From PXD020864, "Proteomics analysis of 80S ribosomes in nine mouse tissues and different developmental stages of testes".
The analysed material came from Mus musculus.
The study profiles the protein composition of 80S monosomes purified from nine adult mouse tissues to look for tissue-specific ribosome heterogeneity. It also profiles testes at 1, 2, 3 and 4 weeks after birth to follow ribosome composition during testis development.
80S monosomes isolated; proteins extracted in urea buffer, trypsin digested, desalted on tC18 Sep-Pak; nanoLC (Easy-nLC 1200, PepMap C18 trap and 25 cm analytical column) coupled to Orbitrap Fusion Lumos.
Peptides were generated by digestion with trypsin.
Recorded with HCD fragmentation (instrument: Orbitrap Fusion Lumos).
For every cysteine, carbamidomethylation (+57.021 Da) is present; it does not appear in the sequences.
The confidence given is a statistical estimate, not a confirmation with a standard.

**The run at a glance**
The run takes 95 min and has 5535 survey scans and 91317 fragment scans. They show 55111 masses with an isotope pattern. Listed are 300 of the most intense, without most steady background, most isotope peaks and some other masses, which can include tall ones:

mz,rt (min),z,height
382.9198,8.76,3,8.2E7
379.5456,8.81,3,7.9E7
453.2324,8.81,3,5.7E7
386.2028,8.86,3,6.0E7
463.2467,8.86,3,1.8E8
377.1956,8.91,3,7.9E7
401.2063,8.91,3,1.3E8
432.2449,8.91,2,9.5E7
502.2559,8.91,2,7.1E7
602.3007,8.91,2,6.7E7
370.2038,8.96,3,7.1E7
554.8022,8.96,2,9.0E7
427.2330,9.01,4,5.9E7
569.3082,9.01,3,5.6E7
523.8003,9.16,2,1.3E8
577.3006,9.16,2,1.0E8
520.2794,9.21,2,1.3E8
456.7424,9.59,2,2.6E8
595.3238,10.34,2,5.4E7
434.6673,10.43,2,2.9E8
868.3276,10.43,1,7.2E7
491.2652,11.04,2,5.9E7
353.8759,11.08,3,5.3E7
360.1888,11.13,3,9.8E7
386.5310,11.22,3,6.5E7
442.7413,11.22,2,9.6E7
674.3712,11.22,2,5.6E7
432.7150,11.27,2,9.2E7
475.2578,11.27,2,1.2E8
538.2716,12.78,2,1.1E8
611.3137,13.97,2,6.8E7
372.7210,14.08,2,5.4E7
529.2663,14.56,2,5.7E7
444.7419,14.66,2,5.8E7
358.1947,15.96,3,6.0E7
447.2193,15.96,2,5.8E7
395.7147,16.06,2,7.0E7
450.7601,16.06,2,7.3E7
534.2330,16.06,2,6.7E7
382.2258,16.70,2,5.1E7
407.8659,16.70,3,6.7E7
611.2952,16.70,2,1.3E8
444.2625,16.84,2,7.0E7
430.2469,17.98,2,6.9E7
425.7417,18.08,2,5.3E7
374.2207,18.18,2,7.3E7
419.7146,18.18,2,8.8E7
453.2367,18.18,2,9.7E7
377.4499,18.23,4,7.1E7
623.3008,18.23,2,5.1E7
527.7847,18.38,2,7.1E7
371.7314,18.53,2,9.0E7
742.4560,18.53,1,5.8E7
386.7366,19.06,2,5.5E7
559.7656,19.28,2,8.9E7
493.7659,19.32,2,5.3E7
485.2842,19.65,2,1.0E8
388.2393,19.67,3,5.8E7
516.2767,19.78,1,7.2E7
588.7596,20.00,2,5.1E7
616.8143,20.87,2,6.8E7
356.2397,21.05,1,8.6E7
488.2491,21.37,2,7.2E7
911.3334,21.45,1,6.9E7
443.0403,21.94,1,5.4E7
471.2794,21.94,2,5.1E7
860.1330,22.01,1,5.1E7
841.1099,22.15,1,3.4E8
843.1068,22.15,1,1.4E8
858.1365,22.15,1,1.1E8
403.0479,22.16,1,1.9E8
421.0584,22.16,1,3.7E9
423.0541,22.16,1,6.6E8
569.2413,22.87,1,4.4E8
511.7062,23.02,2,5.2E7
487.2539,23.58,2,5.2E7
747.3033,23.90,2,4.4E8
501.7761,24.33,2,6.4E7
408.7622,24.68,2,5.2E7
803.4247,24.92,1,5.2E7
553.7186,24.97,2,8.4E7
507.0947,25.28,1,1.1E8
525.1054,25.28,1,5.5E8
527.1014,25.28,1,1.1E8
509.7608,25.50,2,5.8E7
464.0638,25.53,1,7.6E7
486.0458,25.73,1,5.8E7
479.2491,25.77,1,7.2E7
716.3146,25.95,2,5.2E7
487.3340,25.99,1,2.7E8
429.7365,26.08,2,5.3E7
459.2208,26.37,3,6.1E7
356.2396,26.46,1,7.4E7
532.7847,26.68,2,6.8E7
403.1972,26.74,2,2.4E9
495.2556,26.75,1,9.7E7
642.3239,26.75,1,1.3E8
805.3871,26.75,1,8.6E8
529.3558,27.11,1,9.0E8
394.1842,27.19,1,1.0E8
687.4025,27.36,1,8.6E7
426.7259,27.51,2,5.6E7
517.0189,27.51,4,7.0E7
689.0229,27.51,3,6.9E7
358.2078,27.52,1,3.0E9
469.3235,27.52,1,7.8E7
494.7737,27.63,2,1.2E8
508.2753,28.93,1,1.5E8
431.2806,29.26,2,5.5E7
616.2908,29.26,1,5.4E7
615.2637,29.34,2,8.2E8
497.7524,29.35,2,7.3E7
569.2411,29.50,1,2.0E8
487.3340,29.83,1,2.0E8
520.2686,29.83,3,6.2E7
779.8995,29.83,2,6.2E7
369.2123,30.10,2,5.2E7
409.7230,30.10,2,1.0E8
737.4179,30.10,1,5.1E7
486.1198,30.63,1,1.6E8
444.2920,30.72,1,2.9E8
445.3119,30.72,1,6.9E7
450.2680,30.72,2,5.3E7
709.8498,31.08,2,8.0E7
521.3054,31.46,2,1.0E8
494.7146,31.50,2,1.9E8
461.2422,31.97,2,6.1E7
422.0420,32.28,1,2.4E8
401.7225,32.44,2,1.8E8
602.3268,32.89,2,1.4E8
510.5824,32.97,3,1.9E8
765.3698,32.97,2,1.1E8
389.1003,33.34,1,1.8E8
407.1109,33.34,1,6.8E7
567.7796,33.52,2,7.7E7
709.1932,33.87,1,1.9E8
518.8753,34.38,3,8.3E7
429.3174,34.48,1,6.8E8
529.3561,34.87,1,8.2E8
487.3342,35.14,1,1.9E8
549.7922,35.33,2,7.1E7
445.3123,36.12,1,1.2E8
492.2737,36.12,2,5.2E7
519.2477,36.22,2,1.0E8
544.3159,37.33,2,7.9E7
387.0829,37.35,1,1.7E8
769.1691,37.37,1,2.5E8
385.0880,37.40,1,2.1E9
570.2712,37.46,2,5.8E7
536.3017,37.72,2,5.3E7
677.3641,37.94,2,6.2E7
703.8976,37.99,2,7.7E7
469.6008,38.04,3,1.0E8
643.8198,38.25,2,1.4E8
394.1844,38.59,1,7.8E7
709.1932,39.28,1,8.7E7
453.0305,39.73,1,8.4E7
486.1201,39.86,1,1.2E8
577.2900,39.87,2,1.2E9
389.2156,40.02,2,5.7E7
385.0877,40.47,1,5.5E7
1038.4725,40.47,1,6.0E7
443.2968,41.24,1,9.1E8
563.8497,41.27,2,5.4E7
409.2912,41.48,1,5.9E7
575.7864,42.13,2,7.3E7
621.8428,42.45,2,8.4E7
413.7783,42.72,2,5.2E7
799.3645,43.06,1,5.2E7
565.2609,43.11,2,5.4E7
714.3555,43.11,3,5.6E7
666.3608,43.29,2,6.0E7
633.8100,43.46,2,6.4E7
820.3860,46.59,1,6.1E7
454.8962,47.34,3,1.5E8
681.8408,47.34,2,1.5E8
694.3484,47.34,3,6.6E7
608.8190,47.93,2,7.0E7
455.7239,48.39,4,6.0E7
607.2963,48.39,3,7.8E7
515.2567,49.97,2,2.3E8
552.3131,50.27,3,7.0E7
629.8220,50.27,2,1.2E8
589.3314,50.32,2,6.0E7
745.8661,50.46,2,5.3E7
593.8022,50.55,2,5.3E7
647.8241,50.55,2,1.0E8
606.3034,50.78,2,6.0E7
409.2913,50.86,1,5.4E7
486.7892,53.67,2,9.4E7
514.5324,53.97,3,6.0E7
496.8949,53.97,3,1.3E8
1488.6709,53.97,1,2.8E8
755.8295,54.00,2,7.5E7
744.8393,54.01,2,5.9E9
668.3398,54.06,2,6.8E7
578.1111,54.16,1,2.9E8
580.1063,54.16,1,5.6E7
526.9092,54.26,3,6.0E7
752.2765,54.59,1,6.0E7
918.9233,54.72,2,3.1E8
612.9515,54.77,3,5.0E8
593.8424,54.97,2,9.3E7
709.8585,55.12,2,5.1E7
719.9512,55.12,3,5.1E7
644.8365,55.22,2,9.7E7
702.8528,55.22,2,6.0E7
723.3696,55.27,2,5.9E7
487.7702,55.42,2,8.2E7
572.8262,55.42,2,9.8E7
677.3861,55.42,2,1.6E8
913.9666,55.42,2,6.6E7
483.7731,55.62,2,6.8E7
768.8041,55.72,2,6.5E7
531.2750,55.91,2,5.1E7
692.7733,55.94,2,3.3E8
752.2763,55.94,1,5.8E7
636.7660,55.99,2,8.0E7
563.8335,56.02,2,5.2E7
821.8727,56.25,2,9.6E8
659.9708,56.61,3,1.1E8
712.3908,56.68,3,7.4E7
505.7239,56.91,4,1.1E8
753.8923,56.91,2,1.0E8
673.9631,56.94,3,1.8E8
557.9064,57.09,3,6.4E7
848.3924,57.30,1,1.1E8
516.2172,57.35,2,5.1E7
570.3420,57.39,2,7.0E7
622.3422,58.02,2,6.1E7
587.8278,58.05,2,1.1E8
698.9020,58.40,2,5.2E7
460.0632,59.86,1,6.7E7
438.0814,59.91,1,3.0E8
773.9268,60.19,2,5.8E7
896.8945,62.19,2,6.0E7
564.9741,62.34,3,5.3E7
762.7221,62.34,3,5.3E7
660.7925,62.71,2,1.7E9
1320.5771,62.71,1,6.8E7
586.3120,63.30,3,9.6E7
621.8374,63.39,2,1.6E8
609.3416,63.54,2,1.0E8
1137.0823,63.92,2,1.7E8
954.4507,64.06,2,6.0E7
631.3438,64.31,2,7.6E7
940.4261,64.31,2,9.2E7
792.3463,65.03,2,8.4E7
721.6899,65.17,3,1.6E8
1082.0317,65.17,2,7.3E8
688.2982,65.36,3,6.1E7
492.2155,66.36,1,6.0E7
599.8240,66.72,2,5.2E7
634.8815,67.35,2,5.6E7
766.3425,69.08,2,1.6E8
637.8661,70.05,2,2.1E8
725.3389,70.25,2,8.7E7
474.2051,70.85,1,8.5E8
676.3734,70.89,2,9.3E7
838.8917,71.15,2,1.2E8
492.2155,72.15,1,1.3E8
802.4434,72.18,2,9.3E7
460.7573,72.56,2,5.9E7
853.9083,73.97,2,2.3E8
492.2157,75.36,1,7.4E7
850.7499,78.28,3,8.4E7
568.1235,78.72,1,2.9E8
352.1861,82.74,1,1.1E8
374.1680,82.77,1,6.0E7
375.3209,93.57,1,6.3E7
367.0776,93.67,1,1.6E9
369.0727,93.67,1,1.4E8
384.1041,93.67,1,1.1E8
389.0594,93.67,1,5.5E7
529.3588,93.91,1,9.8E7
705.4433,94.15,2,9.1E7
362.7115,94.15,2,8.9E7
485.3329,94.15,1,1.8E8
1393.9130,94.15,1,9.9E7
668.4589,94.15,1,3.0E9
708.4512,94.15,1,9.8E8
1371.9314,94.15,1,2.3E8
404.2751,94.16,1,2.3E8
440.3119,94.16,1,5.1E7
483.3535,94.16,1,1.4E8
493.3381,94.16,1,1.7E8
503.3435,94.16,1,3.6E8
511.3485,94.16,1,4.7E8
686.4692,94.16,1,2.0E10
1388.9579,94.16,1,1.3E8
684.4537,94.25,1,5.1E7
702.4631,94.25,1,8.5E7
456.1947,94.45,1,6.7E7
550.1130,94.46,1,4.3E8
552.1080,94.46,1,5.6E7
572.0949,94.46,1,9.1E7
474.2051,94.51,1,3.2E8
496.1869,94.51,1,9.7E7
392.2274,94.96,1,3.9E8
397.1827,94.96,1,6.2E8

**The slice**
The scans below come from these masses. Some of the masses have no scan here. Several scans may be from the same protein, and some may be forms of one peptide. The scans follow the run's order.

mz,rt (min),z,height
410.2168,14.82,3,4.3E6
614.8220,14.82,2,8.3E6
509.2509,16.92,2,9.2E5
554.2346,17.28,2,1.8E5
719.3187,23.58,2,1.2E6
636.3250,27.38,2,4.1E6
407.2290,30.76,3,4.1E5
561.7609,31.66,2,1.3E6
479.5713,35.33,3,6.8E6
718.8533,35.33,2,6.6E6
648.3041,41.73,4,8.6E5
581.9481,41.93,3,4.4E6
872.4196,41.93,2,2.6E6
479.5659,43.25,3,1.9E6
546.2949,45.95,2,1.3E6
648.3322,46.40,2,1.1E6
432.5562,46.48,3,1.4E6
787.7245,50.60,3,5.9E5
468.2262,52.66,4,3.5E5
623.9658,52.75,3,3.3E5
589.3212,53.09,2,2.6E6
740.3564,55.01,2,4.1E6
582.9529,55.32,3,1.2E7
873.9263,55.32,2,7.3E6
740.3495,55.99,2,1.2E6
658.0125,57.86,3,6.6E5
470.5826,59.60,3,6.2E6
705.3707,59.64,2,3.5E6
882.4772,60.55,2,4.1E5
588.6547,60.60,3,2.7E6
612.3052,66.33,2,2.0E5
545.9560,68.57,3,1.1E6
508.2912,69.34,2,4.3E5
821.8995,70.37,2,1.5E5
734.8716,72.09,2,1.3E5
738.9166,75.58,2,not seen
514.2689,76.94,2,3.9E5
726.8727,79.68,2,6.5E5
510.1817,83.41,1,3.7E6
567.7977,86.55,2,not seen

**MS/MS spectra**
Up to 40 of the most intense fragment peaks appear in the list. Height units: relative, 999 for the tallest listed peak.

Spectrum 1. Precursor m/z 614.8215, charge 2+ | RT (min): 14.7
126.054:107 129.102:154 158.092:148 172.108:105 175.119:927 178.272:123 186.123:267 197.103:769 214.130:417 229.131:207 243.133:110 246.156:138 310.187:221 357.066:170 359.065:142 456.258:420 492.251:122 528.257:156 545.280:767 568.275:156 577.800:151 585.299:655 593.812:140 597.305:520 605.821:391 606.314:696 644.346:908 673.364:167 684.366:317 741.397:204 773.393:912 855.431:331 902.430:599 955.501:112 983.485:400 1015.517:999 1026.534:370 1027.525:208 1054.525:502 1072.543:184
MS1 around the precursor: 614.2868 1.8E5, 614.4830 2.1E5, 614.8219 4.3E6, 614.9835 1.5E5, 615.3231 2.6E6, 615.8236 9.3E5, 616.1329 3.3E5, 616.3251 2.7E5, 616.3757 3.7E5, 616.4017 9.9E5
Peak assignments: {"y1-NH3": 158.092, "y1": 175.119, "b2-NH3": 197.103, "b2": 214.130, "y2-NH3": 229.131, "internal LE": 243.133, "y2": 246.156, "b3-NH3": 310.187, "b4": 456.258, "b9++": 492.251, "y5-NH3": 528.257, "y5": 545.280, "b5-NH3": 568.275, "y10-NH3++": 577.800, "b5": 585.299, "p-H2O++": 605.821, "p-NH3++": 606.314, "y6": 644.346, "b6": 684.366, "b7": 741.397, "y7": 773.393, "b8": 855.431, "y8": 902.430, "a9": 955.501, "b9": 983.485, "y9": 1015.517, "a10": 1026.534, "b10": 1054.525}
Likeliest peptide: GRLEEVGNQAR
Match confidence: 0.99
From: Apolipoprotein E (Apoe, P08226)

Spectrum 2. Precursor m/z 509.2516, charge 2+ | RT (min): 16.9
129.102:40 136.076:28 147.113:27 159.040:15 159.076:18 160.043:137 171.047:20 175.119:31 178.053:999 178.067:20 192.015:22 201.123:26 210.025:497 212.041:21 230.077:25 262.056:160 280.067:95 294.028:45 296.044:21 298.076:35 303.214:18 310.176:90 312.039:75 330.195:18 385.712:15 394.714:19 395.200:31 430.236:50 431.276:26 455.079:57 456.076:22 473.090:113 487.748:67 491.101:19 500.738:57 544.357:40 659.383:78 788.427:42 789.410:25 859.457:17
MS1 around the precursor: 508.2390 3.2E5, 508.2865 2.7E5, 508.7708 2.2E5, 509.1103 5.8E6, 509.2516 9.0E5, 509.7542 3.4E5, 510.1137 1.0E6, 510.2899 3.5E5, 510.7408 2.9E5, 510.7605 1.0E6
Peak assignments: {"b1": 159.040, "y1": 175.119, "b2": 230.077, "y2": 303.214, "y5++": 330.195, "y6-H2O++": 385.712, "y6++": 394.714, "y7++": 430.236, "y3": 431.276, "p-NH3++": 500.738, "y4": 544.357, "y5": 659.383, "y6": 788.427, "y7": 859.457}
Likeliest peptide: [Carbamyl]-DAEDLQKR
Match confidence: 0.40
From: Apolipoprotein E (Apoe, P08226), if the peptide is right

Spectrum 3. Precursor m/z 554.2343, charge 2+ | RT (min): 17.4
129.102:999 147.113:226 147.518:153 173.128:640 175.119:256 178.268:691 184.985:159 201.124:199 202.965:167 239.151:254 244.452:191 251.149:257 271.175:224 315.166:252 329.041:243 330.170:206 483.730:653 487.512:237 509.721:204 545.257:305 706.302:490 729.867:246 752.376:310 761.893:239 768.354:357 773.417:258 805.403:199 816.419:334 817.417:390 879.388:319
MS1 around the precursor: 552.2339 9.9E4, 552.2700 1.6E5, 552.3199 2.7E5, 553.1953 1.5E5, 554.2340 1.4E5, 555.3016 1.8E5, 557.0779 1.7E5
Peak assignments: none
Likeliest peptide: none found

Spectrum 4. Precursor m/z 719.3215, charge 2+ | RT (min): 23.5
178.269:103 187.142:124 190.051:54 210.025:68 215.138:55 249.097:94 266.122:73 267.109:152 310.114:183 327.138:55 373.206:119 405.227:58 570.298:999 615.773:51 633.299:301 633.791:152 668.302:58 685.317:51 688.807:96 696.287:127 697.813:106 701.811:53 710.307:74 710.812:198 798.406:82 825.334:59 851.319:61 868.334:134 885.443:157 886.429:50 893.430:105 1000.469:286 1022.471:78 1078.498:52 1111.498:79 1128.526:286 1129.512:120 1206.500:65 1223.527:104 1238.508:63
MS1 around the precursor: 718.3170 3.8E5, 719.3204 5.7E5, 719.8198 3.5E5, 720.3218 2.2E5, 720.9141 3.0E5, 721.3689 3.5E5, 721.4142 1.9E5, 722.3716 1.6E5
Peak assignments: {"b2": 310.114, "y5": 570.298, "y11++": 633.299, "y6-NH3": 668.302, "y6": 685.317, "p-H2O++": 710.307, "p-NH3++": 710.812, "y7": 798.406, "b7-NH3": 851.319, "b7": 868.334, "y8": 885.443, "y9": 1000.469, "y10-NH3": 1111.498, "y10": 1128.526}
Likeliest peptide: [Carbamyl]-EHQDSLDPNSPR
Match confidence: 0.85
From: Cytochrome P450 2F2 (Cyp2f2, P33267)

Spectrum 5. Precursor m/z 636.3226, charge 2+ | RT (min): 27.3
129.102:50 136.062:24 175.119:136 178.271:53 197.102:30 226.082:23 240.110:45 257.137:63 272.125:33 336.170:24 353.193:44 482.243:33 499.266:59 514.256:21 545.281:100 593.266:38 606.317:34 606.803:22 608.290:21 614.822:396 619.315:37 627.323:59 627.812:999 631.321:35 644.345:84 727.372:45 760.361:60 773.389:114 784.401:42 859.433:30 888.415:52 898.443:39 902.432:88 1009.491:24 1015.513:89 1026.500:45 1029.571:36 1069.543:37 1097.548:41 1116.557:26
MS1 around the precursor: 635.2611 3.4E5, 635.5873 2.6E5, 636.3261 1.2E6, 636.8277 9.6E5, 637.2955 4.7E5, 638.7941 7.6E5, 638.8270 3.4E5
Relative to scan 1, this peptide measures about 43.00 Da heavier. The peaks in common include that scan's y1, y5, y6, y7, y8 and y9. Moved by the same mass: scan 1's b2 to 257.137, b4 to 499.266, b6 to 727.372, b7 to 784.401, b8 to 898.443.
Peak assignments: {"y1": 175.119, "b2-NH3": 240.110, "b2": 257.137, "b3-NH3": 353.193, "b4-NH3": 482.243, "b4": 499.266, "y5": 545.281, "p-H2O++": 627.323, "p-NH3++": 627.812, "y6": 644.345, "b6": 727.372, "y7": 773.389, "b7": 784.401, "b8": 898.443, "y8": 902.432, "y9": 1015.513, "b9": 1026.500, "a10": 1069.543, "b10": 1097.548}
Likeliest peptide: [Carbamyl]-GRLEEVGNQAR
Match confidence: 0.85
From: Apolipoprotein E (Apoe, P08226)

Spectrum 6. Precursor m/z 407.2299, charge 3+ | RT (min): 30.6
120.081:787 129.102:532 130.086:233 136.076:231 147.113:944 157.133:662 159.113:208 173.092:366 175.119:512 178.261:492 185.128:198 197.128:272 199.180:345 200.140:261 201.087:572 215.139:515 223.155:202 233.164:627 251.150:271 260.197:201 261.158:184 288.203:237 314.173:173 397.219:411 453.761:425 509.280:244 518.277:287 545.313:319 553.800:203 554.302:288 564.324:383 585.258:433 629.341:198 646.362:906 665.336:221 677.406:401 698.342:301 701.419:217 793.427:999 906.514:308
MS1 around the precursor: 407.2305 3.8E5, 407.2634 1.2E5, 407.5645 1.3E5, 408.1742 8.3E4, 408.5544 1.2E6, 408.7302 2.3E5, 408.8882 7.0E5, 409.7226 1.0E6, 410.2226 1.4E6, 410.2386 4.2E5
Peak assignments: {"imm F": 120.081, "y1-H2O": 129.102, "y1-NH3": 130.086, "y1": 147.113, "a2": 157.133, "internal AE-CO": 173.092, "b2": 185.128, "internal AE": 201.087, "internal LF-CO": 233.164, "internal LF": 261.158, "b3": 314.173, "y6++": 397.219, "y7++": 453.761, "y8-H2O++": 509.280, "y8++": 518.277, "y4": 545.313, "y9++": 553.800, "y5-NH3": 629.341, "y5": 646.362, "y6": 793.427, "y7": 906.514}
Likeliest peptide: LAELFTNQRK
Match confidence: 0.99
From: Liver carboxylesterase 1 (Ces1, Q8VCC2)

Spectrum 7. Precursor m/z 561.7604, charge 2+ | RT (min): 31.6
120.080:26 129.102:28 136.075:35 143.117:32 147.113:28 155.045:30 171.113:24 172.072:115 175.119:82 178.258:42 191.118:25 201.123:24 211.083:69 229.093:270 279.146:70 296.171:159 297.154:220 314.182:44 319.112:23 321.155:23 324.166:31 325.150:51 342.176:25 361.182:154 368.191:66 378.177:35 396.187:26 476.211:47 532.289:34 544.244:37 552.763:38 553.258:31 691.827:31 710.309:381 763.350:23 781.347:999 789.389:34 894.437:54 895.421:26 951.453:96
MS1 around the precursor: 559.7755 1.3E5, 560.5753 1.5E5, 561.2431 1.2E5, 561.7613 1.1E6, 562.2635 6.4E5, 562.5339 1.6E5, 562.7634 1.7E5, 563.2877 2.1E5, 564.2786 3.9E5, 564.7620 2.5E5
Peak assignments: {"imm F": 120.080, "internal GI-CO": 143.117, "b2-NH3": 155.045, "internal GI": 171.113, "b2": 172.072, "y1": 175.119, "b3-H2O": 211.083, "b3": 229.093, "a4": 314.182, "b4-H2O": 324.166, "b4-NH3": 325.150, "b4": 342.176, "y3": 361.182, "b5-NH3": 396.187, "y4": 476.211, "y6": 710.309, "y7": 781.347, "y8": 894.437, "y9": 951.453}
Likeliest peptide: GNGIAFSDGER
Match confidence: 0.99
From: Cytochrome P450 2F2 (Cyp2f2, P33267)

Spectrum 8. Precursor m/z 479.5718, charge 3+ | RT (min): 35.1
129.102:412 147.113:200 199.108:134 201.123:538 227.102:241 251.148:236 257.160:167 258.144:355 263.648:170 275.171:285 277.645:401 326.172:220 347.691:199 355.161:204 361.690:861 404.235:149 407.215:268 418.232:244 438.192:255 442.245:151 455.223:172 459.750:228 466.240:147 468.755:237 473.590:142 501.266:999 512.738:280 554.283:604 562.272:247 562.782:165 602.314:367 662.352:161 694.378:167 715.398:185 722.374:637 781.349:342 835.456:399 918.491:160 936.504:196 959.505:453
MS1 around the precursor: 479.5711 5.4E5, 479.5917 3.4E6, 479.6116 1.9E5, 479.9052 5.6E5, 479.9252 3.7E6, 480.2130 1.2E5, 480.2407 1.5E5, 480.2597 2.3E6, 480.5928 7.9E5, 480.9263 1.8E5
Peak assignments: {"y8++": 455.223, "y4": 466.240, "y9++": 512.738, "y10++": 562.272, "y7": 781.349}
Likeliest peptide: EALVDKGEEFSGR
Match confidence: 0.90
From: Cytochrome P450 2F2 (Cyp2f2, P33267)

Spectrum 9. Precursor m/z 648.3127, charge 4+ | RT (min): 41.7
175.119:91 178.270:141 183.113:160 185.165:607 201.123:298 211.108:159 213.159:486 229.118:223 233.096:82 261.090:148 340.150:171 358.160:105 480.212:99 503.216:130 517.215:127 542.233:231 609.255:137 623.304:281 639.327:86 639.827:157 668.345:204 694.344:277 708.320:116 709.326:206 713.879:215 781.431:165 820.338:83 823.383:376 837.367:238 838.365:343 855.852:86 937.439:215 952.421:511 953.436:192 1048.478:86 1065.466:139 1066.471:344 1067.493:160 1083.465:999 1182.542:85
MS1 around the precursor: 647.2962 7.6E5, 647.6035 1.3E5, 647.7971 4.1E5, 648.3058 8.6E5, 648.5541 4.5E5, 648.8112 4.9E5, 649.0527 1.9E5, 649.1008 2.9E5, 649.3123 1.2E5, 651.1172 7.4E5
Peak assignments: {"y1": 175.119, "y5": 668.345, "y6": 781.431}
Likeliest peptide: MPTLEDRTSMPYTDAVIHEVQR selected as M+1
Match confidence: 0.60
From: Cytochrome P450 2F2 (Cyp2f2, P33267), if the peptide is right

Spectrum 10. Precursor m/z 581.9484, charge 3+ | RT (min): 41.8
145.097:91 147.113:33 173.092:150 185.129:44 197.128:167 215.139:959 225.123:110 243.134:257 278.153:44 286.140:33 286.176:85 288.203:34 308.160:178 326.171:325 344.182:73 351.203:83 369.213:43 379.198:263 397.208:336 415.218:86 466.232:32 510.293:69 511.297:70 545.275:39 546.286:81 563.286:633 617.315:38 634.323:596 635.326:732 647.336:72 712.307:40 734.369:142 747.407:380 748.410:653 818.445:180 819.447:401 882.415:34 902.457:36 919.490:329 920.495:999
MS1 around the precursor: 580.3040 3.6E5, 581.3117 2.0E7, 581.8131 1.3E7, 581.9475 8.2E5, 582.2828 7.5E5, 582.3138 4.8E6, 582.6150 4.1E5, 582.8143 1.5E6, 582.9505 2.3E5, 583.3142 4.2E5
Peak assignments: {"y2": 288.203, "y4": 546.286, "y5": 647.336, "b6": 712.307, "y6": 734.369, "b8": 882.415}
Likeliest peptide: NEVHTMLGQSTEEIR
Match confidence: 0.90
From: Apolipoprotein E (Apoe, P08226)
Probably mixed in: EITALAPSTMK (2+, m/z 581.31): y1 147.113, b2 243.134, y2 278.153, b3 344.182, y3 379.198, b4 415.218, y4 466.232, y5 563.286, y6 634.323, y7 747.407, y8 818.445, y9 919.490

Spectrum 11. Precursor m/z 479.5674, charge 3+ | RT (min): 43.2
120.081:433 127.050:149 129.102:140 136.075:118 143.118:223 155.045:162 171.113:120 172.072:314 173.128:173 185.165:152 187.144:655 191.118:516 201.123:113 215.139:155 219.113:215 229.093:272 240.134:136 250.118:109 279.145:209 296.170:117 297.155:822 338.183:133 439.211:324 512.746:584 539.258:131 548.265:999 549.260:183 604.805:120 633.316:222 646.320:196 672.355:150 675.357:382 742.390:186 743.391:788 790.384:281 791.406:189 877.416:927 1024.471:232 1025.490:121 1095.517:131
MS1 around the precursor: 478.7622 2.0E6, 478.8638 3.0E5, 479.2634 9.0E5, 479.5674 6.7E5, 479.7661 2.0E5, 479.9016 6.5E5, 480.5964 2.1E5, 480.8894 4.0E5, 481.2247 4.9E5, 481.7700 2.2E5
Relative to scan 7, this peptide measures about 314.17 Da heavier. The peaks in common include that scan's b2 and b3. Shifted by that mass: scan 7's y3 to 675.357 (y5 here), y4 to 790.384 (y6 here), y7 to 1095.517 (y9 here).
Peak assignments: {"imm F": 120.081, "y1-H2O": 129.102, "internal GI-CO": 143.118, "b2-NH3": 155.045, "internal GI": 171.113, "b2": 172.072, "internal AF-CO": 191.118, "internal AF": 219.113, "b3": 229.093, "y5++": 338.183, "y7++": 439.211, "y8++": 512.746, "y9-H2O++": 539.258, "y9++": 548.265, "y10++": 604.805, "y11++": 633.316, "y5": 675.357, "y6": 790.384, "y7": 877.416, "y9": 1095.517}
Likeliest peptide: GNGIAFSDGERWK
Match confidence: 0.99
From: Cytochrome P450 2F2 (Cyp2f2, P33267)

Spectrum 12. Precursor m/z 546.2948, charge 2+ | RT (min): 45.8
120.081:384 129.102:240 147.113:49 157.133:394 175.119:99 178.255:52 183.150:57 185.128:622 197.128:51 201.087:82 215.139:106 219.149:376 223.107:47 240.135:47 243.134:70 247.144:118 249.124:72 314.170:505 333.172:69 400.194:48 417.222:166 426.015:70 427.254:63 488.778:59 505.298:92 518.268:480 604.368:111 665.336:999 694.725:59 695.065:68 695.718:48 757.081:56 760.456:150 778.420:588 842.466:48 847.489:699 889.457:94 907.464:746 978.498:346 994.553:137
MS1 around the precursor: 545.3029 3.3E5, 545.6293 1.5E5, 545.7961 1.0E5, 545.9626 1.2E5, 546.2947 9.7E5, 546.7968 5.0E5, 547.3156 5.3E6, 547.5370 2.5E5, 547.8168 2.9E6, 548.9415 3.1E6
Against scan 6, the neutral mass is about 128.09 Da lighter. Shared peaks include scan 6's b2 and b3. Moved by the same mass, divided by the ion's charge: that scan's y4 to 417.222 (y3 here), y5 to 518.268 (y4 here), y6 to 665.336 (y5 here), y6++ to 333.172 (y5++ here), y7 to 778.420 (y6 here).
Peak assignments: {"imm F": 120.081, "a2": 157.133, "y1": 175.119, "b2": 185.128, "internal AE": 201.087, "internal EL-CO": 215.139, "internal EL": 243.134, "internal FT": 249.124, "b3": 314.170, "y5++": 333.172, "y3-NH3": 400.194, "y3": 417.222, "b4": 427.254, "y4": 518.268, "y5": 665.336, "y6": 778.420, "y7-H2O": 889.457, "y7": 907.464, "y8": 978.498}
Likeliest peptide: LAELFTNQR
Match confidence: 0.99
From: Liver carboxylesterase 1 (Ces1, Q8VCC2)

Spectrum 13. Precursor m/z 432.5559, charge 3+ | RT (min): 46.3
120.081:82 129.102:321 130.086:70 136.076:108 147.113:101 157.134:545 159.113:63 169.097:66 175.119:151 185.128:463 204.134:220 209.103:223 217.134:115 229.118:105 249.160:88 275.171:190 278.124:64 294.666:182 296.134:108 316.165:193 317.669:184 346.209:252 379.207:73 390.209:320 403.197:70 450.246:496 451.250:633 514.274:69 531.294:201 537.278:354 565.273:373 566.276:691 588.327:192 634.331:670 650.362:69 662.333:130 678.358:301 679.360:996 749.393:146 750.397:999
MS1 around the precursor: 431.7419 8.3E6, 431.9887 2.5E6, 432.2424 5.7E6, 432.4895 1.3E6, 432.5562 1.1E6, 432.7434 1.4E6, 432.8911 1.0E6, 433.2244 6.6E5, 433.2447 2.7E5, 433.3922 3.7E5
Peak assignments: {"imm F": 120.081, "y1": 175.119, "internal PAF": 316.165, "y6++": 317.669, "y4": 390.209, "internal SPAF": 403.197, "b5": 531.294, "y5": 537.278, "y6": 634.331, "b6": 662.333}
Likeliest peptide: KSPAFMPFSAGR
Match confidence: 0.90
From: Cytochrome P450 2F2 (Cyp2f2, P33267)
Probably mixed in: IAIDAGFR (2+, m/z 431.74): b2 185.128, y3 379.207, y4 450.246, y5 565.273, y6 678.358, y7 749.393

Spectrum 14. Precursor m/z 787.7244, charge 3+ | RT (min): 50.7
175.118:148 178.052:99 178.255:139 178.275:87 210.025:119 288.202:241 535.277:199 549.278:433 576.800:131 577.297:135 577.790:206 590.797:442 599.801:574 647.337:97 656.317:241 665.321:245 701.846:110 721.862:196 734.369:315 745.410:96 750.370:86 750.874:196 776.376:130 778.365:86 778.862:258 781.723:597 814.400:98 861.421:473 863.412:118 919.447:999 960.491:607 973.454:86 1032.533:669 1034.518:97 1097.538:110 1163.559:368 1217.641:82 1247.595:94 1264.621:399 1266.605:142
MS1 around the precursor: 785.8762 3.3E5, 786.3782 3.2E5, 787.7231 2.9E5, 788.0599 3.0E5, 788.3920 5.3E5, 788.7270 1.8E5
Compared with scan 10, the neutral mass is about 617.33 Da heavier. Shared peaks include that scan's y2, y5 and y6.
Peak assignments: {"y1": 175.118, "y2": 288.202, "b9++": 549.278, "b10-H2O++": 590.797, "b10++": 599.801, "y5": 647.337, "b11-H2O++": 656.317, "b11++": 665.321, "b12++": 721.862, "y6": 734.369, "b13++": 750.370, "y13++": 750.874, "p-H2O+++": 781.723, "b14++": 814.400, "b7": 861.421, "y15-H2O++": 863.412, "y8": 919.447, "b8": 960.491, "y9": 1032.533, "b9": 1097.538, "y10": 1163.559, "y11-NH3": 1247.595, "y11": 1264.621}
Likeliest peptide: LGQYRNEVHTMLGQSTEEIR
Match confidence: 0.99
From: Apolipoprotein E (Apoe, P08226)

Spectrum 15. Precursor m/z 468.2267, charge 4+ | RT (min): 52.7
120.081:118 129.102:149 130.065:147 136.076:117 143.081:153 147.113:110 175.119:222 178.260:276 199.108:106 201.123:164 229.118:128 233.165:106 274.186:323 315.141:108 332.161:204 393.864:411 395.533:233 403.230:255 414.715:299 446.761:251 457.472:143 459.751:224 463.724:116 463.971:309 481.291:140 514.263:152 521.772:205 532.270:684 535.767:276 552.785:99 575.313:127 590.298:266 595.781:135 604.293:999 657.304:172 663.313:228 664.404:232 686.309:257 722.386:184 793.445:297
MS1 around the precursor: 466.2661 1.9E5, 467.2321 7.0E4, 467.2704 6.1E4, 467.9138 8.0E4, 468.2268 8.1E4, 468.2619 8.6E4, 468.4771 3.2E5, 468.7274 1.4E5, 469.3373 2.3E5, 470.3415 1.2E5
Peak assignments: {"y1": 175.119, "internal EV-CO": 201.123, "internal EV": 229.118, "y2": 274.186, "b2": 315.141, "y5++": 332.161, "y9+++": 395.533, "y3": 403.230, "p-H2O++++": 463.724, "p-NH3++++": 463.971, "y4-H2O": 514.263, "y4": 532.270, "b8++": 535.767, "b9-NH3++": 595.781, "b9++": 604.293, "y5": 663.313, "b5": 686.309}
Likeliest peptide: [Carbamyl]-DRLEEVREHMEEVR
Match confidence: 0.85
From: Apolipoprotein E (Apoe, P08226)

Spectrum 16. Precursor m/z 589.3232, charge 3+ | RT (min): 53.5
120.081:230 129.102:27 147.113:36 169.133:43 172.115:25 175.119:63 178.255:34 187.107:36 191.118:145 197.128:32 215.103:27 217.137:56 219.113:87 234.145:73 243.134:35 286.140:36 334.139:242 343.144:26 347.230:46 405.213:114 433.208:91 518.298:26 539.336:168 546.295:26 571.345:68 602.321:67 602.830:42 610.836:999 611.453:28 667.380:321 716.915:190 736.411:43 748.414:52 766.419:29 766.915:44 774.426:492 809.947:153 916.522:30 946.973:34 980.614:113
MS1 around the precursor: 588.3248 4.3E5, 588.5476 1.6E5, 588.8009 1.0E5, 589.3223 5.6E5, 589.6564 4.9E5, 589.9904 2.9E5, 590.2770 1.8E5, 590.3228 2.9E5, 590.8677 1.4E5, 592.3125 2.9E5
Peak assignments: {"imm F": 120.081, "y1": 175.119, "internal DV-CO": 187.107, "a2": 191.118, "internal DV": 215.103, "b2": 219.113, "internal ADV": 286.140, "b3": 334.139, "internal PMN": 343.144, "a4": 405.213, "b4": 433.208, "a5": 518.298, "b5": 546.295, "y10-NH3++": 602.321, "y10++": 610.836, "y11++": 667.380, "y12++": 716.915, "y6-NH3": 748.414, "y13++": 774.426, "y14++": 809.947}
Likeliest peptide: FADVIPMNLPHRVTR
Match confidence: 0.90
From: Cytochrome P450 2F2 (Cyp2f2, P33267)

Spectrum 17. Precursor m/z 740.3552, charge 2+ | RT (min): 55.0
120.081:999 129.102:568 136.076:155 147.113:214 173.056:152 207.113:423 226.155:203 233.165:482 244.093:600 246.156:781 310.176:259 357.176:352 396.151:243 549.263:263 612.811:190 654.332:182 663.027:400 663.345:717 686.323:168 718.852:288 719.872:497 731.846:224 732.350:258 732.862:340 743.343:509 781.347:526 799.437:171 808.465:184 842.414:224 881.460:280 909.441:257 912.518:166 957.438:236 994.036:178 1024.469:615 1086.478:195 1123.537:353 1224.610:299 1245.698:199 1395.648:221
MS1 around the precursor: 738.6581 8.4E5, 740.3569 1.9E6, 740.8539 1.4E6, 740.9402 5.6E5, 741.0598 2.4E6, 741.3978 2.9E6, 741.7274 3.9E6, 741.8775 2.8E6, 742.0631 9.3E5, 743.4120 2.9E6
Peak assignments: {"imm F": 120.081, "b1": 173.056, "b2": 244.093, "b3": 357.176, "y12++": 654.332, "p-NH3++": 731.846, "p-NH3++ iso1": 732.350, "y7": 781.347, "y8": 909.441, "y9": 1024.469, "y10": 1123.537}
Likeliest peptide: [Carbamyl]-EALVDKGEEFSGR
Match confidence: 0.85
From: Cytochrome P450 2F2 (Cyp2f2, P33267)

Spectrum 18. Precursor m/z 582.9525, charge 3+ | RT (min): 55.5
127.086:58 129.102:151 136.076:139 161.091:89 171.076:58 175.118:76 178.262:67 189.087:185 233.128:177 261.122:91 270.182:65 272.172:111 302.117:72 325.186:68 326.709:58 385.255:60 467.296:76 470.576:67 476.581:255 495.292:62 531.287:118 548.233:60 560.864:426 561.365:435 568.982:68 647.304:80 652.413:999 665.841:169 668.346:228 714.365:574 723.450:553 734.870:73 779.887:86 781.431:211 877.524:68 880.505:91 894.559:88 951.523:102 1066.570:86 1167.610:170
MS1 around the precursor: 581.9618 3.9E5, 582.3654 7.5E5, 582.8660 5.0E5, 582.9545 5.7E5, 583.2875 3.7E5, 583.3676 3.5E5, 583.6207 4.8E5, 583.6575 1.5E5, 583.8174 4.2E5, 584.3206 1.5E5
Peak assignments: {"imm Y": 136.076, "a2": 161.091, "b2-H2O": 171.076, "y1": 175.118, "b2": 189.087, "b3-H2O": 302.117, "y12+++": 476.581, "y4": 531.287, "internal PYTDA": 548.233, "internal PYTDAV": 647.304, "y11++": 665.841, "y5": 668.346, "y12++": 714.365, "y13++": 779.887, "y6": 781.431, "y7": 880.505, "y9": 1066.570, "y10": 1167.610}
Likeliest peptide: TSMPYTDAVIHEVQR
Match confidence: 0.99
From: Cytochrome P450 2F2 (Cyp2f2, P33267)

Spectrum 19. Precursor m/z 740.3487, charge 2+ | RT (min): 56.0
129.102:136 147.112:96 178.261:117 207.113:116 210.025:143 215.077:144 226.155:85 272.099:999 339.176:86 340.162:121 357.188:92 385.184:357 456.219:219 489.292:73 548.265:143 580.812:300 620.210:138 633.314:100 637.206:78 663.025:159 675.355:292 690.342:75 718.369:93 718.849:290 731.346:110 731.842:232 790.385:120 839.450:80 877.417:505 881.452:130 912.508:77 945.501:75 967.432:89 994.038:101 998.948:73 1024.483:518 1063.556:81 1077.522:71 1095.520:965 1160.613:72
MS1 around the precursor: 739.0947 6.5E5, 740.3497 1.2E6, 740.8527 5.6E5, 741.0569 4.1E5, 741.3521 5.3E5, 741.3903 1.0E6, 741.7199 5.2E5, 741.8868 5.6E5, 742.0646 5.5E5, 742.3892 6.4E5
Compared with scan 11, the neutral mass is about 43.00 Da heavier. The peaks in common include scan 11's y5, y6, y7, y9, y9++ and y11++. Shifted by that mass: that scan's b2 to 215.077, b3 to 272.099.
Peak assignments: {"y1-H2O": 129.102, "y1": 147.112, "b2": 215.077, "b3": 272.099, "a4": 357.188, "b4": 385.184, "b5": 456.219, "y3": 489.292, "y9++": 548.265, "y11++": 633.314, "y5": 675.355, "y12++": 690.342, "p-H2O++": 731.346, "p-NH3++": 731.842, "y6": 790.385, "y7": 877.417, "y8": 1024.483, "y9-H2O": 1077.522, "y9": 1095.520}
Likeliest peptide: [Carbamyl]-GNGIAFSDGERWK
Match confidence: 0.90
From: Cytochrome P450 2F2 (Cyp2f2, P33267)

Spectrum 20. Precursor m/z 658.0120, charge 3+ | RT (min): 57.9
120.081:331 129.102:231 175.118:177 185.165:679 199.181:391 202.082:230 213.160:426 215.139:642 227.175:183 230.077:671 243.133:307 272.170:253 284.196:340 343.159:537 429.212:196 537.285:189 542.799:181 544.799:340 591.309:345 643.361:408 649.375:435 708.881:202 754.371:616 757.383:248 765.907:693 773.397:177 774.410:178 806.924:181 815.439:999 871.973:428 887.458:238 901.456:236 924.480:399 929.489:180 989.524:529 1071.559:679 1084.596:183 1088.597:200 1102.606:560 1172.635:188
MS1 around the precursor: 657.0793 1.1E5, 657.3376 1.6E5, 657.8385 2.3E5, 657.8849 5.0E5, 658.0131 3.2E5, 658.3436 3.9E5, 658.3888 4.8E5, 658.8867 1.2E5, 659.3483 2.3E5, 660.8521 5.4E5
Peak assignments: {"y1": 175.118, "internal IV-CO": 185.165, "a2": 202.082, "internal IV": 213.160, "b2": 230.077, "b3": 343.159, "y9++": 537.285, "y11++": 643.361, "y12++": 708.881, "y6-NH3": 757.383, "y13++": 765.907, "y6": 774.410, "y14-NH3++": 806.924, "y14++": 815.439, "y15++": 871.973, "y16++": 929.489, "y10": 1172.635}
Likeliest peptide: NDIVNMLVGNKIDKENR
Match confidence: 0.99
From: Ras-related protein Rab-18 (Rab18, P35293)

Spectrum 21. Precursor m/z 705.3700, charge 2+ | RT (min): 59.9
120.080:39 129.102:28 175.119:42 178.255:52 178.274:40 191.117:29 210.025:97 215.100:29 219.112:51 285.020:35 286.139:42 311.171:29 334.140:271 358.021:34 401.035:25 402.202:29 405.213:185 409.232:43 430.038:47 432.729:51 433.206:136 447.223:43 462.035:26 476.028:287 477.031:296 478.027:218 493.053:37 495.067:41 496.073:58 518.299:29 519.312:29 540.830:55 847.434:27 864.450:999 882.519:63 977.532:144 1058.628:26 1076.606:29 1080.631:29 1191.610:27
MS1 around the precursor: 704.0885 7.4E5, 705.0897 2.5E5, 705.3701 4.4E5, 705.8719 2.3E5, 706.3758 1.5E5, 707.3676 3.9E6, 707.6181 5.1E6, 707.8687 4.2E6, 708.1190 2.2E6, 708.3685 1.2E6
Against scan 16, this peptide measures about 356.22 Da lighter. The peaks in common include scan 16's b2, b3, b4 and y1. Shifted by that mass, divided by the ion's charge: scan 16's y10++ to 432.729 (y7++ here).
Peak assignments: {"imm F": 120.080, "y1": 175.119, "a2": 191.117, "b2": 219.112, "internal ADV": 286.139, "b3": 334.140, "a4": 405.213, "y3": 409.232, "y7++": 432.729, "b4": 433.206, "y7-NH3": 847.434, "y7": 864.450, "y8": 977.532, "y9": 1076.606}
Likeliest peptide: FADVIPMNLPHR
Match confidence: 0.99
From: Cytochrome P450 2F2 (Cyp2f2, P33267)

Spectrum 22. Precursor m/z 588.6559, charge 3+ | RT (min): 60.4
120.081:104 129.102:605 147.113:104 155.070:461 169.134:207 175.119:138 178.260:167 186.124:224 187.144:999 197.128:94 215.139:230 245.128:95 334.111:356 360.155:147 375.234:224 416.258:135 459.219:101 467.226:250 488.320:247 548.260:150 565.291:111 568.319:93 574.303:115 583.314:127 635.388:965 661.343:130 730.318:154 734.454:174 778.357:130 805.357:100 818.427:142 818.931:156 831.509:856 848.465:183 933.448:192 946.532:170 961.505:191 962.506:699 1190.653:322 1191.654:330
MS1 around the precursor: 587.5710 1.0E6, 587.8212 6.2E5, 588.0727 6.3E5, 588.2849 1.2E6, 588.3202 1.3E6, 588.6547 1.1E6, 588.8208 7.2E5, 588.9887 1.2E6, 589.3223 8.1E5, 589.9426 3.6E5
Peak assignments: {"imm F": 120.081, "internal PV-CO": 169.134, "y1": 175.119, "internal GK": 186.124, "internal PV": 197.128, "y2-NH3": 245.128, "internal PFD": 360.155, "y3": 375.234, "y7++": 416.258, "b8++": 467.226, "y4": 488.320, "b10++": 565.291, "b5": 574.303, "y5": 635.388, "y6": 734.454, "b7": 818.427, "y7": 831.509, "b8": 933.448, "y8": 946.532, "y10": 1190.653, "y10 iso1": 1191.654}
Likeliest peptide: KMEGKPFDPVFILSR
Match confidence: 0.99
From: Cytochrome P450 2F2 (Cyp2f2, P33267)

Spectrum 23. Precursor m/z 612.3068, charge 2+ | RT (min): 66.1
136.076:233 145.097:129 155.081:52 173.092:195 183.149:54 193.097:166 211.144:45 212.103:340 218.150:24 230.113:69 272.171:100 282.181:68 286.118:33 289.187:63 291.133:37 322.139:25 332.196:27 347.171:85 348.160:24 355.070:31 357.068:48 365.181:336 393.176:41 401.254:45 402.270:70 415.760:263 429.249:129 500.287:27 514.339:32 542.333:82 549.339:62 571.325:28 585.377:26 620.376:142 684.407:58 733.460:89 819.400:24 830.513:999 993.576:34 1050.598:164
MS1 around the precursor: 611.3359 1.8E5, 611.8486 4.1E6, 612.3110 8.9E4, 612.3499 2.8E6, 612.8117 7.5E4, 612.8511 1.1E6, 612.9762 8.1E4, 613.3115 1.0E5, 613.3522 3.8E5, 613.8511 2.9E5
Peak assignments: {"y2": 272.171, "y7": 819.400}
Likeliest peptide: FGTVDFLGDPR
Match confidence: 0.60
From: Liver carboxylesterase 1 (Ces1, Q8VCC2), if the peptide is right
Probably mixed in: ATGYPLAFIAAK (2+, m/z 611.84): b2 173.092, y2 218.150, b3 230.113, y3 289.187, b4 393.176, y4 402.270, y5 549.339, y6 620.376, y7 733.460, y8 830.513, y9 993.576, y10 1050.598

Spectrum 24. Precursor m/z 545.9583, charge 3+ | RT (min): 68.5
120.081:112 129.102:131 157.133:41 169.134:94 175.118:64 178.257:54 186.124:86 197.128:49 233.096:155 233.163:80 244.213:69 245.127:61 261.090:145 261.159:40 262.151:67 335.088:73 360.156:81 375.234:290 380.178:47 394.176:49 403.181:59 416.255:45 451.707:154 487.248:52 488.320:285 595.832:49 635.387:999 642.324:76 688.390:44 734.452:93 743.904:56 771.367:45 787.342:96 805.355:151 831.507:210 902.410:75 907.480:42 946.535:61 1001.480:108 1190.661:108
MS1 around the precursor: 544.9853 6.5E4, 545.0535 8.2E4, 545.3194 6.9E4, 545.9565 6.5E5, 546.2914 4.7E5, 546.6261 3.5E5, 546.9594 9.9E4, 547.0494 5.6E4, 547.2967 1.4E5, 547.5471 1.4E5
Relative to scan 22, the neutral mass is about 128.09 Da lighter. Shared peaks include scan 22's y3, y4, y5, y6, y7, y7++, y8 and y10. Shifted by that mass, divided by the ion's charge: scan 22's b8 to 805.355 (b7 here), b8++ to 403.181 (b7++ here).
Peak assignments: {"imm F": 120.081, "internal PV-CO": 169.134, "y1": 175.118, "internal GK": 186.124, "internal PV": 197.128, "a2": 233.096, "internal FI-CO": 233.163, "y2-NH3": 245.127, "b2": 261.090, "internal FI": 261.159, "y2": 262.151, "internal PFD": 360.156, "y3": 375.234, "b7-H2O++": 394.176, "b7++": 403.181, "y7++": 416.255, "b8++": 451.707, "y4": 488.320, "y10++": 595.832, "y5": 635.387, "y12++": 688.390, "y6": 734.452, "y13-H2O++": 743.904, "b7-H2O": 787.342, "b7": 805.355, "y7": 831.507, "b8": 902.410, "y8": 946.535, "b9": 1001.480, "y10": 1190.661}
Likeliest peptide: MEGKPFDPVFILSR
Match confidence: 0.99
From: Cytochrome P450 2F2 (Cyp2f2, P33267)

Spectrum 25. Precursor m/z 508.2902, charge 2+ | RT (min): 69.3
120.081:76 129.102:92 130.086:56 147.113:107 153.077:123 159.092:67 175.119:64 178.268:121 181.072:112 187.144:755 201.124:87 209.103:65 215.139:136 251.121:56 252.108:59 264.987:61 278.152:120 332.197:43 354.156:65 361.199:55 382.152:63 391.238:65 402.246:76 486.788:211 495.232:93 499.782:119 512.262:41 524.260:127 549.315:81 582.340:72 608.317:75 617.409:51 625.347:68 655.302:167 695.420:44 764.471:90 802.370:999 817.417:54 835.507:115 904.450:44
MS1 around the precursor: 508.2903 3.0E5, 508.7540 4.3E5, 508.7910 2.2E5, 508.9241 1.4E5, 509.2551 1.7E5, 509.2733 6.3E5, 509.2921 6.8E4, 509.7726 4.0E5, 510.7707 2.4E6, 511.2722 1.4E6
Peak assignments: {"imm F": 120.081, "y1-H2O": 129.102, "y1-NH3": 130.086, "y1": 147.113, "a1": 153.077, "b1": 181.072, "b2": 252.108, "y2": 278.152, "internal AFL": 332.197, "y3": 391.238, "p-NH3++": 499.782, "b4": 512.262, "y5": 617.409, "b5": 625.347, "y6": 764.471, "y7": 835.507}
Likeliest peptide: [Carbamyl]-HAFLILMK
Match confidence: 0.90
From: Cytochrome P450 2F2 (Cyp2f2, P33267)

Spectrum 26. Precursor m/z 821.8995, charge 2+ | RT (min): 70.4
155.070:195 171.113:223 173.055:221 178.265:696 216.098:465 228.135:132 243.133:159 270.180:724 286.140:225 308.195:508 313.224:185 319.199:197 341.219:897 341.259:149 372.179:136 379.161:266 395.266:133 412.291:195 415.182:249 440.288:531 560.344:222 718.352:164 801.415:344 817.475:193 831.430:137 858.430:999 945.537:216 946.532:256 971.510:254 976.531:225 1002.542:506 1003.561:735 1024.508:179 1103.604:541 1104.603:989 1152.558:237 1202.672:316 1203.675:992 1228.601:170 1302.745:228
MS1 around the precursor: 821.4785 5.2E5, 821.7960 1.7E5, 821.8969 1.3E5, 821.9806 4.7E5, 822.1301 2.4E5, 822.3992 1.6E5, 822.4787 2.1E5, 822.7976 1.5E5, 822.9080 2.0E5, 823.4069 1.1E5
Peak assignments: {"b1": 173.055, "b2": 286.140, "b3": 415.182, "y7": 801.415, "y8": 858.430, "y9": 971.510, "y11": 1228.601}
Likeliest peptide: [Carbamyl]-ELEEQLGPVAEETR
Match confidence: 0.40
From: Apolipoprotein E (Apoe, P08226), if the peptide is right

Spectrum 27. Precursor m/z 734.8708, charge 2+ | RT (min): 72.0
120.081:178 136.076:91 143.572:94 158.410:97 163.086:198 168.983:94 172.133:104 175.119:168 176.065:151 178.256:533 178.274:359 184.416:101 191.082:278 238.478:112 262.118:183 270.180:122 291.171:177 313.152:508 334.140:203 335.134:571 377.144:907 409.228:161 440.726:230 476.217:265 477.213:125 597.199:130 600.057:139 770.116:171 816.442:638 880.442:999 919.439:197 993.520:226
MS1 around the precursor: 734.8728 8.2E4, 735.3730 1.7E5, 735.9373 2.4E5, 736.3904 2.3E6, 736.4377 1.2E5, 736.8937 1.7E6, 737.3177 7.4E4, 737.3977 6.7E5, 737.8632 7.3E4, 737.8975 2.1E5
Peak assignments: {"imm F": 120.081, "a1": 163.086, "y1": 175.119, "b1": 191.082, "b2": 262.118, "b3": 377.144, "y3": 409.228, "y7++": 440.726, "b4": 476.217, "y7-CH4SO": 816.442, "y7": 880.442, "y8": 993.520}
Likeliest peptide: [Carbamyl]-FADVIPM[Oxidation]NLPHR
Match confidence: 0.85
From: Cytochrome P450 2F2 (Cyp2f2, P33267)

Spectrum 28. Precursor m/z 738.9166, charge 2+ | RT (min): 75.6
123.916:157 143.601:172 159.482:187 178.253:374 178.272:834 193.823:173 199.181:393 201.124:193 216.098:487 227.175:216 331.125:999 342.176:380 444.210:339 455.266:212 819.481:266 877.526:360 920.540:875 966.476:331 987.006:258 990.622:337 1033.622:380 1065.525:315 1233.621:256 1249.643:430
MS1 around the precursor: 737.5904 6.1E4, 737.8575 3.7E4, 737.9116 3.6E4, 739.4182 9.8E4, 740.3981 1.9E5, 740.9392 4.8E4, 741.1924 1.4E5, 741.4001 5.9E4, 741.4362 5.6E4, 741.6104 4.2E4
Peak assignments: {"b2": 216.098, "b3": 331.125, "b4": 444.210, "y8": 920.540, "y9": 1033.622}
Likeliest peptide: SQDLLTSLTK[Carbamyl]LSK
Match confidence: 0.20
Next best: SQDLLTSLTKLSK[Carbamyl] [0.15]
The doubt is over which residue is modified.
From: Cytochrome P450 2F2 (Cyp2f2, P33267), if the peptide is right

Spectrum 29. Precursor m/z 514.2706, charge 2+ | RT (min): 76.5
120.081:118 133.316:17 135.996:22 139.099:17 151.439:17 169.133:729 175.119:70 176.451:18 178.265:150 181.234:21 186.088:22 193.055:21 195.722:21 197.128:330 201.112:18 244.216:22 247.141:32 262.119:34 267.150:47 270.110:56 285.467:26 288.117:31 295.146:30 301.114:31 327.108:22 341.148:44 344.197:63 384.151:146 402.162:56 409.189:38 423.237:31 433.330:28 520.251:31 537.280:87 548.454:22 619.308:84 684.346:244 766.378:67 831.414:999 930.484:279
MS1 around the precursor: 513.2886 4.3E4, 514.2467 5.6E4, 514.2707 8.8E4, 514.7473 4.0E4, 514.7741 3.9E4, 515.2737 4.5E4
Peak assignments: {"imm F": 120.081, "a2": 169.133, "y1": 175.119, "b2": 197.128, "internal FN": 262.119, "internal FF-CO": 267.150, "internal FF": 295.146, "b3": 344.197, "internal FFN": 409.189, "y3": 423.237, "y4-NH3": 520.251, "y4": 537.280, "y5": 684.346, "y6": 831.414, "y7": 930.484}
Likeliest peptide: PVFFNFTR
Match confidence: 0.99
From: Cytochrome P450 2F2 (Cyp2f2, P33267)

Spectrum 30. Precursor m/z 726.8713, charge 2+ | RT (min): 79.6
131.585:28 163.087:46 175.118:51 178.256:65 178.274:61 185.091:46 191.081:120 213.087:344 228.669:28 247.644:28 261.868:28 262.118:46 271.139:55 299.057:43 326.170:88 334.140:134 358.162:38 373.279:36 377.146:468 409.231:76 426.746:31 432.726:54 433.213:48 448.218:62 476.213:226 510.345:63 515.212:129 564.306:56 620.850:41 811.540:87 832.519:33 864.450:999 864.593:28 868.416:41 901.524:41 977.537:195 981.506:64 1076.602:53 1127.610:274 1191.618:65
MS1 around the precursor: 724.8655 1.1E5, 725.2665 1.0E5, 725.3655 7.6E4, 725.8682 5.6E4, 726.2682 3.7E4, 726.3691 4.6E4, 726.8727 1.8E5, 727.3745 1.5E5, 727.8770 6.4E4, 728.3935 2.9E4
Relative to scan 27, the neutral mass is about 16.00 Da lighter. Shared peaks include scan 27's b1, b2, b3, b4, y1 and y3. Shifted by that mass, divided by the ion's charge: that scan's y7 to 864.450, y7++ to 432.726, y8 to 977.537.
Peak assignments: {"a1": 163.087, "y1": 175.118, "b1": 191.081, "b2": 262.118, "b3": 377.146, "y3": 409.231, "y7++": 432.726, "a4": 448.218, "b4": 476.213, "y7": 864.450, "y8": 977.537, "y9": 1076.602, "y10": 1191.618}
Likeliest peptide: [Carbamyl]-FADVIPMNLPHR
Match confidence: 0.90
From: Cytochrome P450 2F2 (Cyp2f2, P33267)

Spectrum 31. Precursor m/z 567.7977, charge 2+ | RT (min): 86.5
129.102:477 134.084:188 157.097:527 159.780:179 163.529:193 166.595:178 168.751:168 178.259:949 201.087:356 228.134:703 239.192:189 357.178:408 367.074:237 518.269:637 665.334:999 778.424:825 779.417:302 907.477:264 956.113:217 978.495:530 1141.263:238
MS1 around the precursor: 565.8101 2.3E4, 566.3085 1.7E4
Relative to scan 12, the neutral mass is about 43.01 Da heavier. The peaks in common include scan 12's y4, y5, y6, y7 and y8. Moved by the same mass: that scan's b2 to 228.134, b3 to 357.178.
Peak assignments: {"a1": 129.102, "b1": 157.097, "internal AE": 201.087, "b2": 228.134, "b3": 357.178, "y4": 518.269, "y5": 665.334, "y6": 778.424, "y7": 907.477, "y8": 978.495}
Likeliest peptide: [Carbamyl]-LAELFTNQR
Match confidence: 0.90
From: Liver carboxylesterase 1 (Ces1, Q8VCC2)

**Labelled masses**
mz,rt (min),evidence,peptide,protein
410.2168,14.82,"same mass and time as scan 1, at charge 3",GRLEEVGNQAR,Apoe
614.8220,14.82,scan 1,GRLEEVGNQAR,Apoe
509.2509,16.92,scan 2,[Carbamyl]-DAEDLQKR (only a guess),"Apoe, if the peptide is right"
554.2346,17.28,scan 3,unknown,-
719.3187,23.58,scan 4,[Carbamyl]-EHQDSLDPNSPR,Cyp2f2
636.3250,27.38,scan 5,[Carbamyl]-GRLEEVGNQAR,Apoe
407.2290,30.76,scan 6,LAELFTNQRK,Ces1
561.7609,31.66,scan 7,GNGIAFSDGER,Cyp2f2
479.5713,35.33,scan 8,EALVDKGEEFSGR,Cyp2f2
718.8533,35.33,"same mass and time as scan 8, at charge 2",EALVDKGEEFSGR,Cyp2f2
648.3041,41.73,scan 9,MPTLEDRTSMPYTDAVIHEVQR selected as M+1 (uncertain),"Cyp2f2, if the peptide is right"
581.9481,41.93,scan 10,NEVHTMLGQSTEEIR,Apoe
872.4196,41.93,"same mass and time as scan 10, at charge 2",NEVHTMLGQSTEEIR,Apoe
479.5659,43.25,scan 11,GNGIAFSDGERWK,Cyp2f2
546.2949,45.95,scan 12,LAELFTNQR,Ces1
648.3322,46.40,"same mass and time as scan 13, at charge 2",KSPAFMPFSAGR,Cyp2f2
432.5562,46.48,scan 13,KSPAFMPFSAGR,Cyp2f2
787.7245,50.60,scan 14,LGQYRNEVHTMLGQSTEEIR,Apoe
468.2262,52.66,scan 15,[Carbamyl]-DRLEEVREHMEEVR,Apoe
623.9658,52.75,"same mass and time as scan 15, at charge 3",[Carbamyl]-DRLEEVREHMEEVR,Apoe
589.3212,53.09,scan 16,FADVIPMNLPHRVTR,Cyp2f2
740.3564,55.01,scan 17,[Carbamyl]-EALVDKGEEFSGR,Cyp2f2
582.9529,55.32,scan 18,TSMPYTDAVIHEVQR,Cyp2f2
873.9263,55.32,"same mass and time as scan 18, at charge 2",TSMPYTDAVIHEVQR,Cyp2f2
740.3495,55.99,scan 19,[Carbamyl]-GNGIAFSDGERWK,Cyp2f2
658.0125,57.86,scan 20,NDIVNMLVGNKIDKENR,Rab18
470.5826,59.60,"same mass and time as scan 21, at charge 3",FADVIPMNLPHR,Cyp2f2
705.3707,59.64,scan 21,FADVIPMNLPHR,Cyp2f2
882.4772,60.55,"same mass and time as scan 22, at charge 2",KMEGKPFDPVFILSR,Cyp2f2
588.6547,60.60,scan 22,KMEGKPFDPVFILSR,Cyp2f2
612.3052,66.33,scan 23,FGTVDFLGDPR (uncertain),"Ces1, if the peptide is right"
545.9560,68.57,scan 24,MEGKPFDPVFILSR,Cyp2f2
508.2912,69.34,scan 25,[Carbamyl]-HAFLILMK,Cyp2f2
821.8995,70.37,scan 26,[Carbamyl]-ELEEQLGPVAEETR (only a guess),"Apoe, if the peptide is right"
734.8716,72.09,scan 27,[Carbamyl]-FADVIPM[Oxidation]NLPHR,Cyp2f2
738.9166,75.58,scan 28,SQDLLTSLTK[Carbamyl]LSK (only a guess),"Cyp2f2, if the peptide is right"
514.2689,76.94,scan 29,PVFFNFTR,Cyp2f2
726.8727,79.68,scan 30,[Carbamyl]-FADVIPMNLPHR,Cyp2f2
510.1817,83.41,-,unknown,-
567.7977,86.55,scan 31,[Carbamyl]-LAELFTNQR,Ces1

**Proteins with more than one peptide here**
- Scans 1, 5, 10, 14 and 15: 4 peptides of Apolipoprotein E (Apoe, P08226). These scans cover residues 125-144 and 226-250 of its 311 residues. Scans 2 and 26 may belong here too.
- Scans 4, 7, 8, 11, 13, 16, 17, 18, 19, 21, 22, 24, 25, 27, 29 and 30: 12 peptides of Cytochrome P450 2F2 (Cyp2f2, P33267). These scans cover residues 86-98, 102-122, 159-173, 251-262, 309-316, 344-373 and 422-433 of its 491 residues. Scans 9 and 28 may belong here too.
- Scans 6, 12 and 31: 2 peptides of Liver carboxylesterase 1 (Ces1, Q8VCC2). These scans cover residues 97-106 of its 565 residues. Scan 23 may belong here too.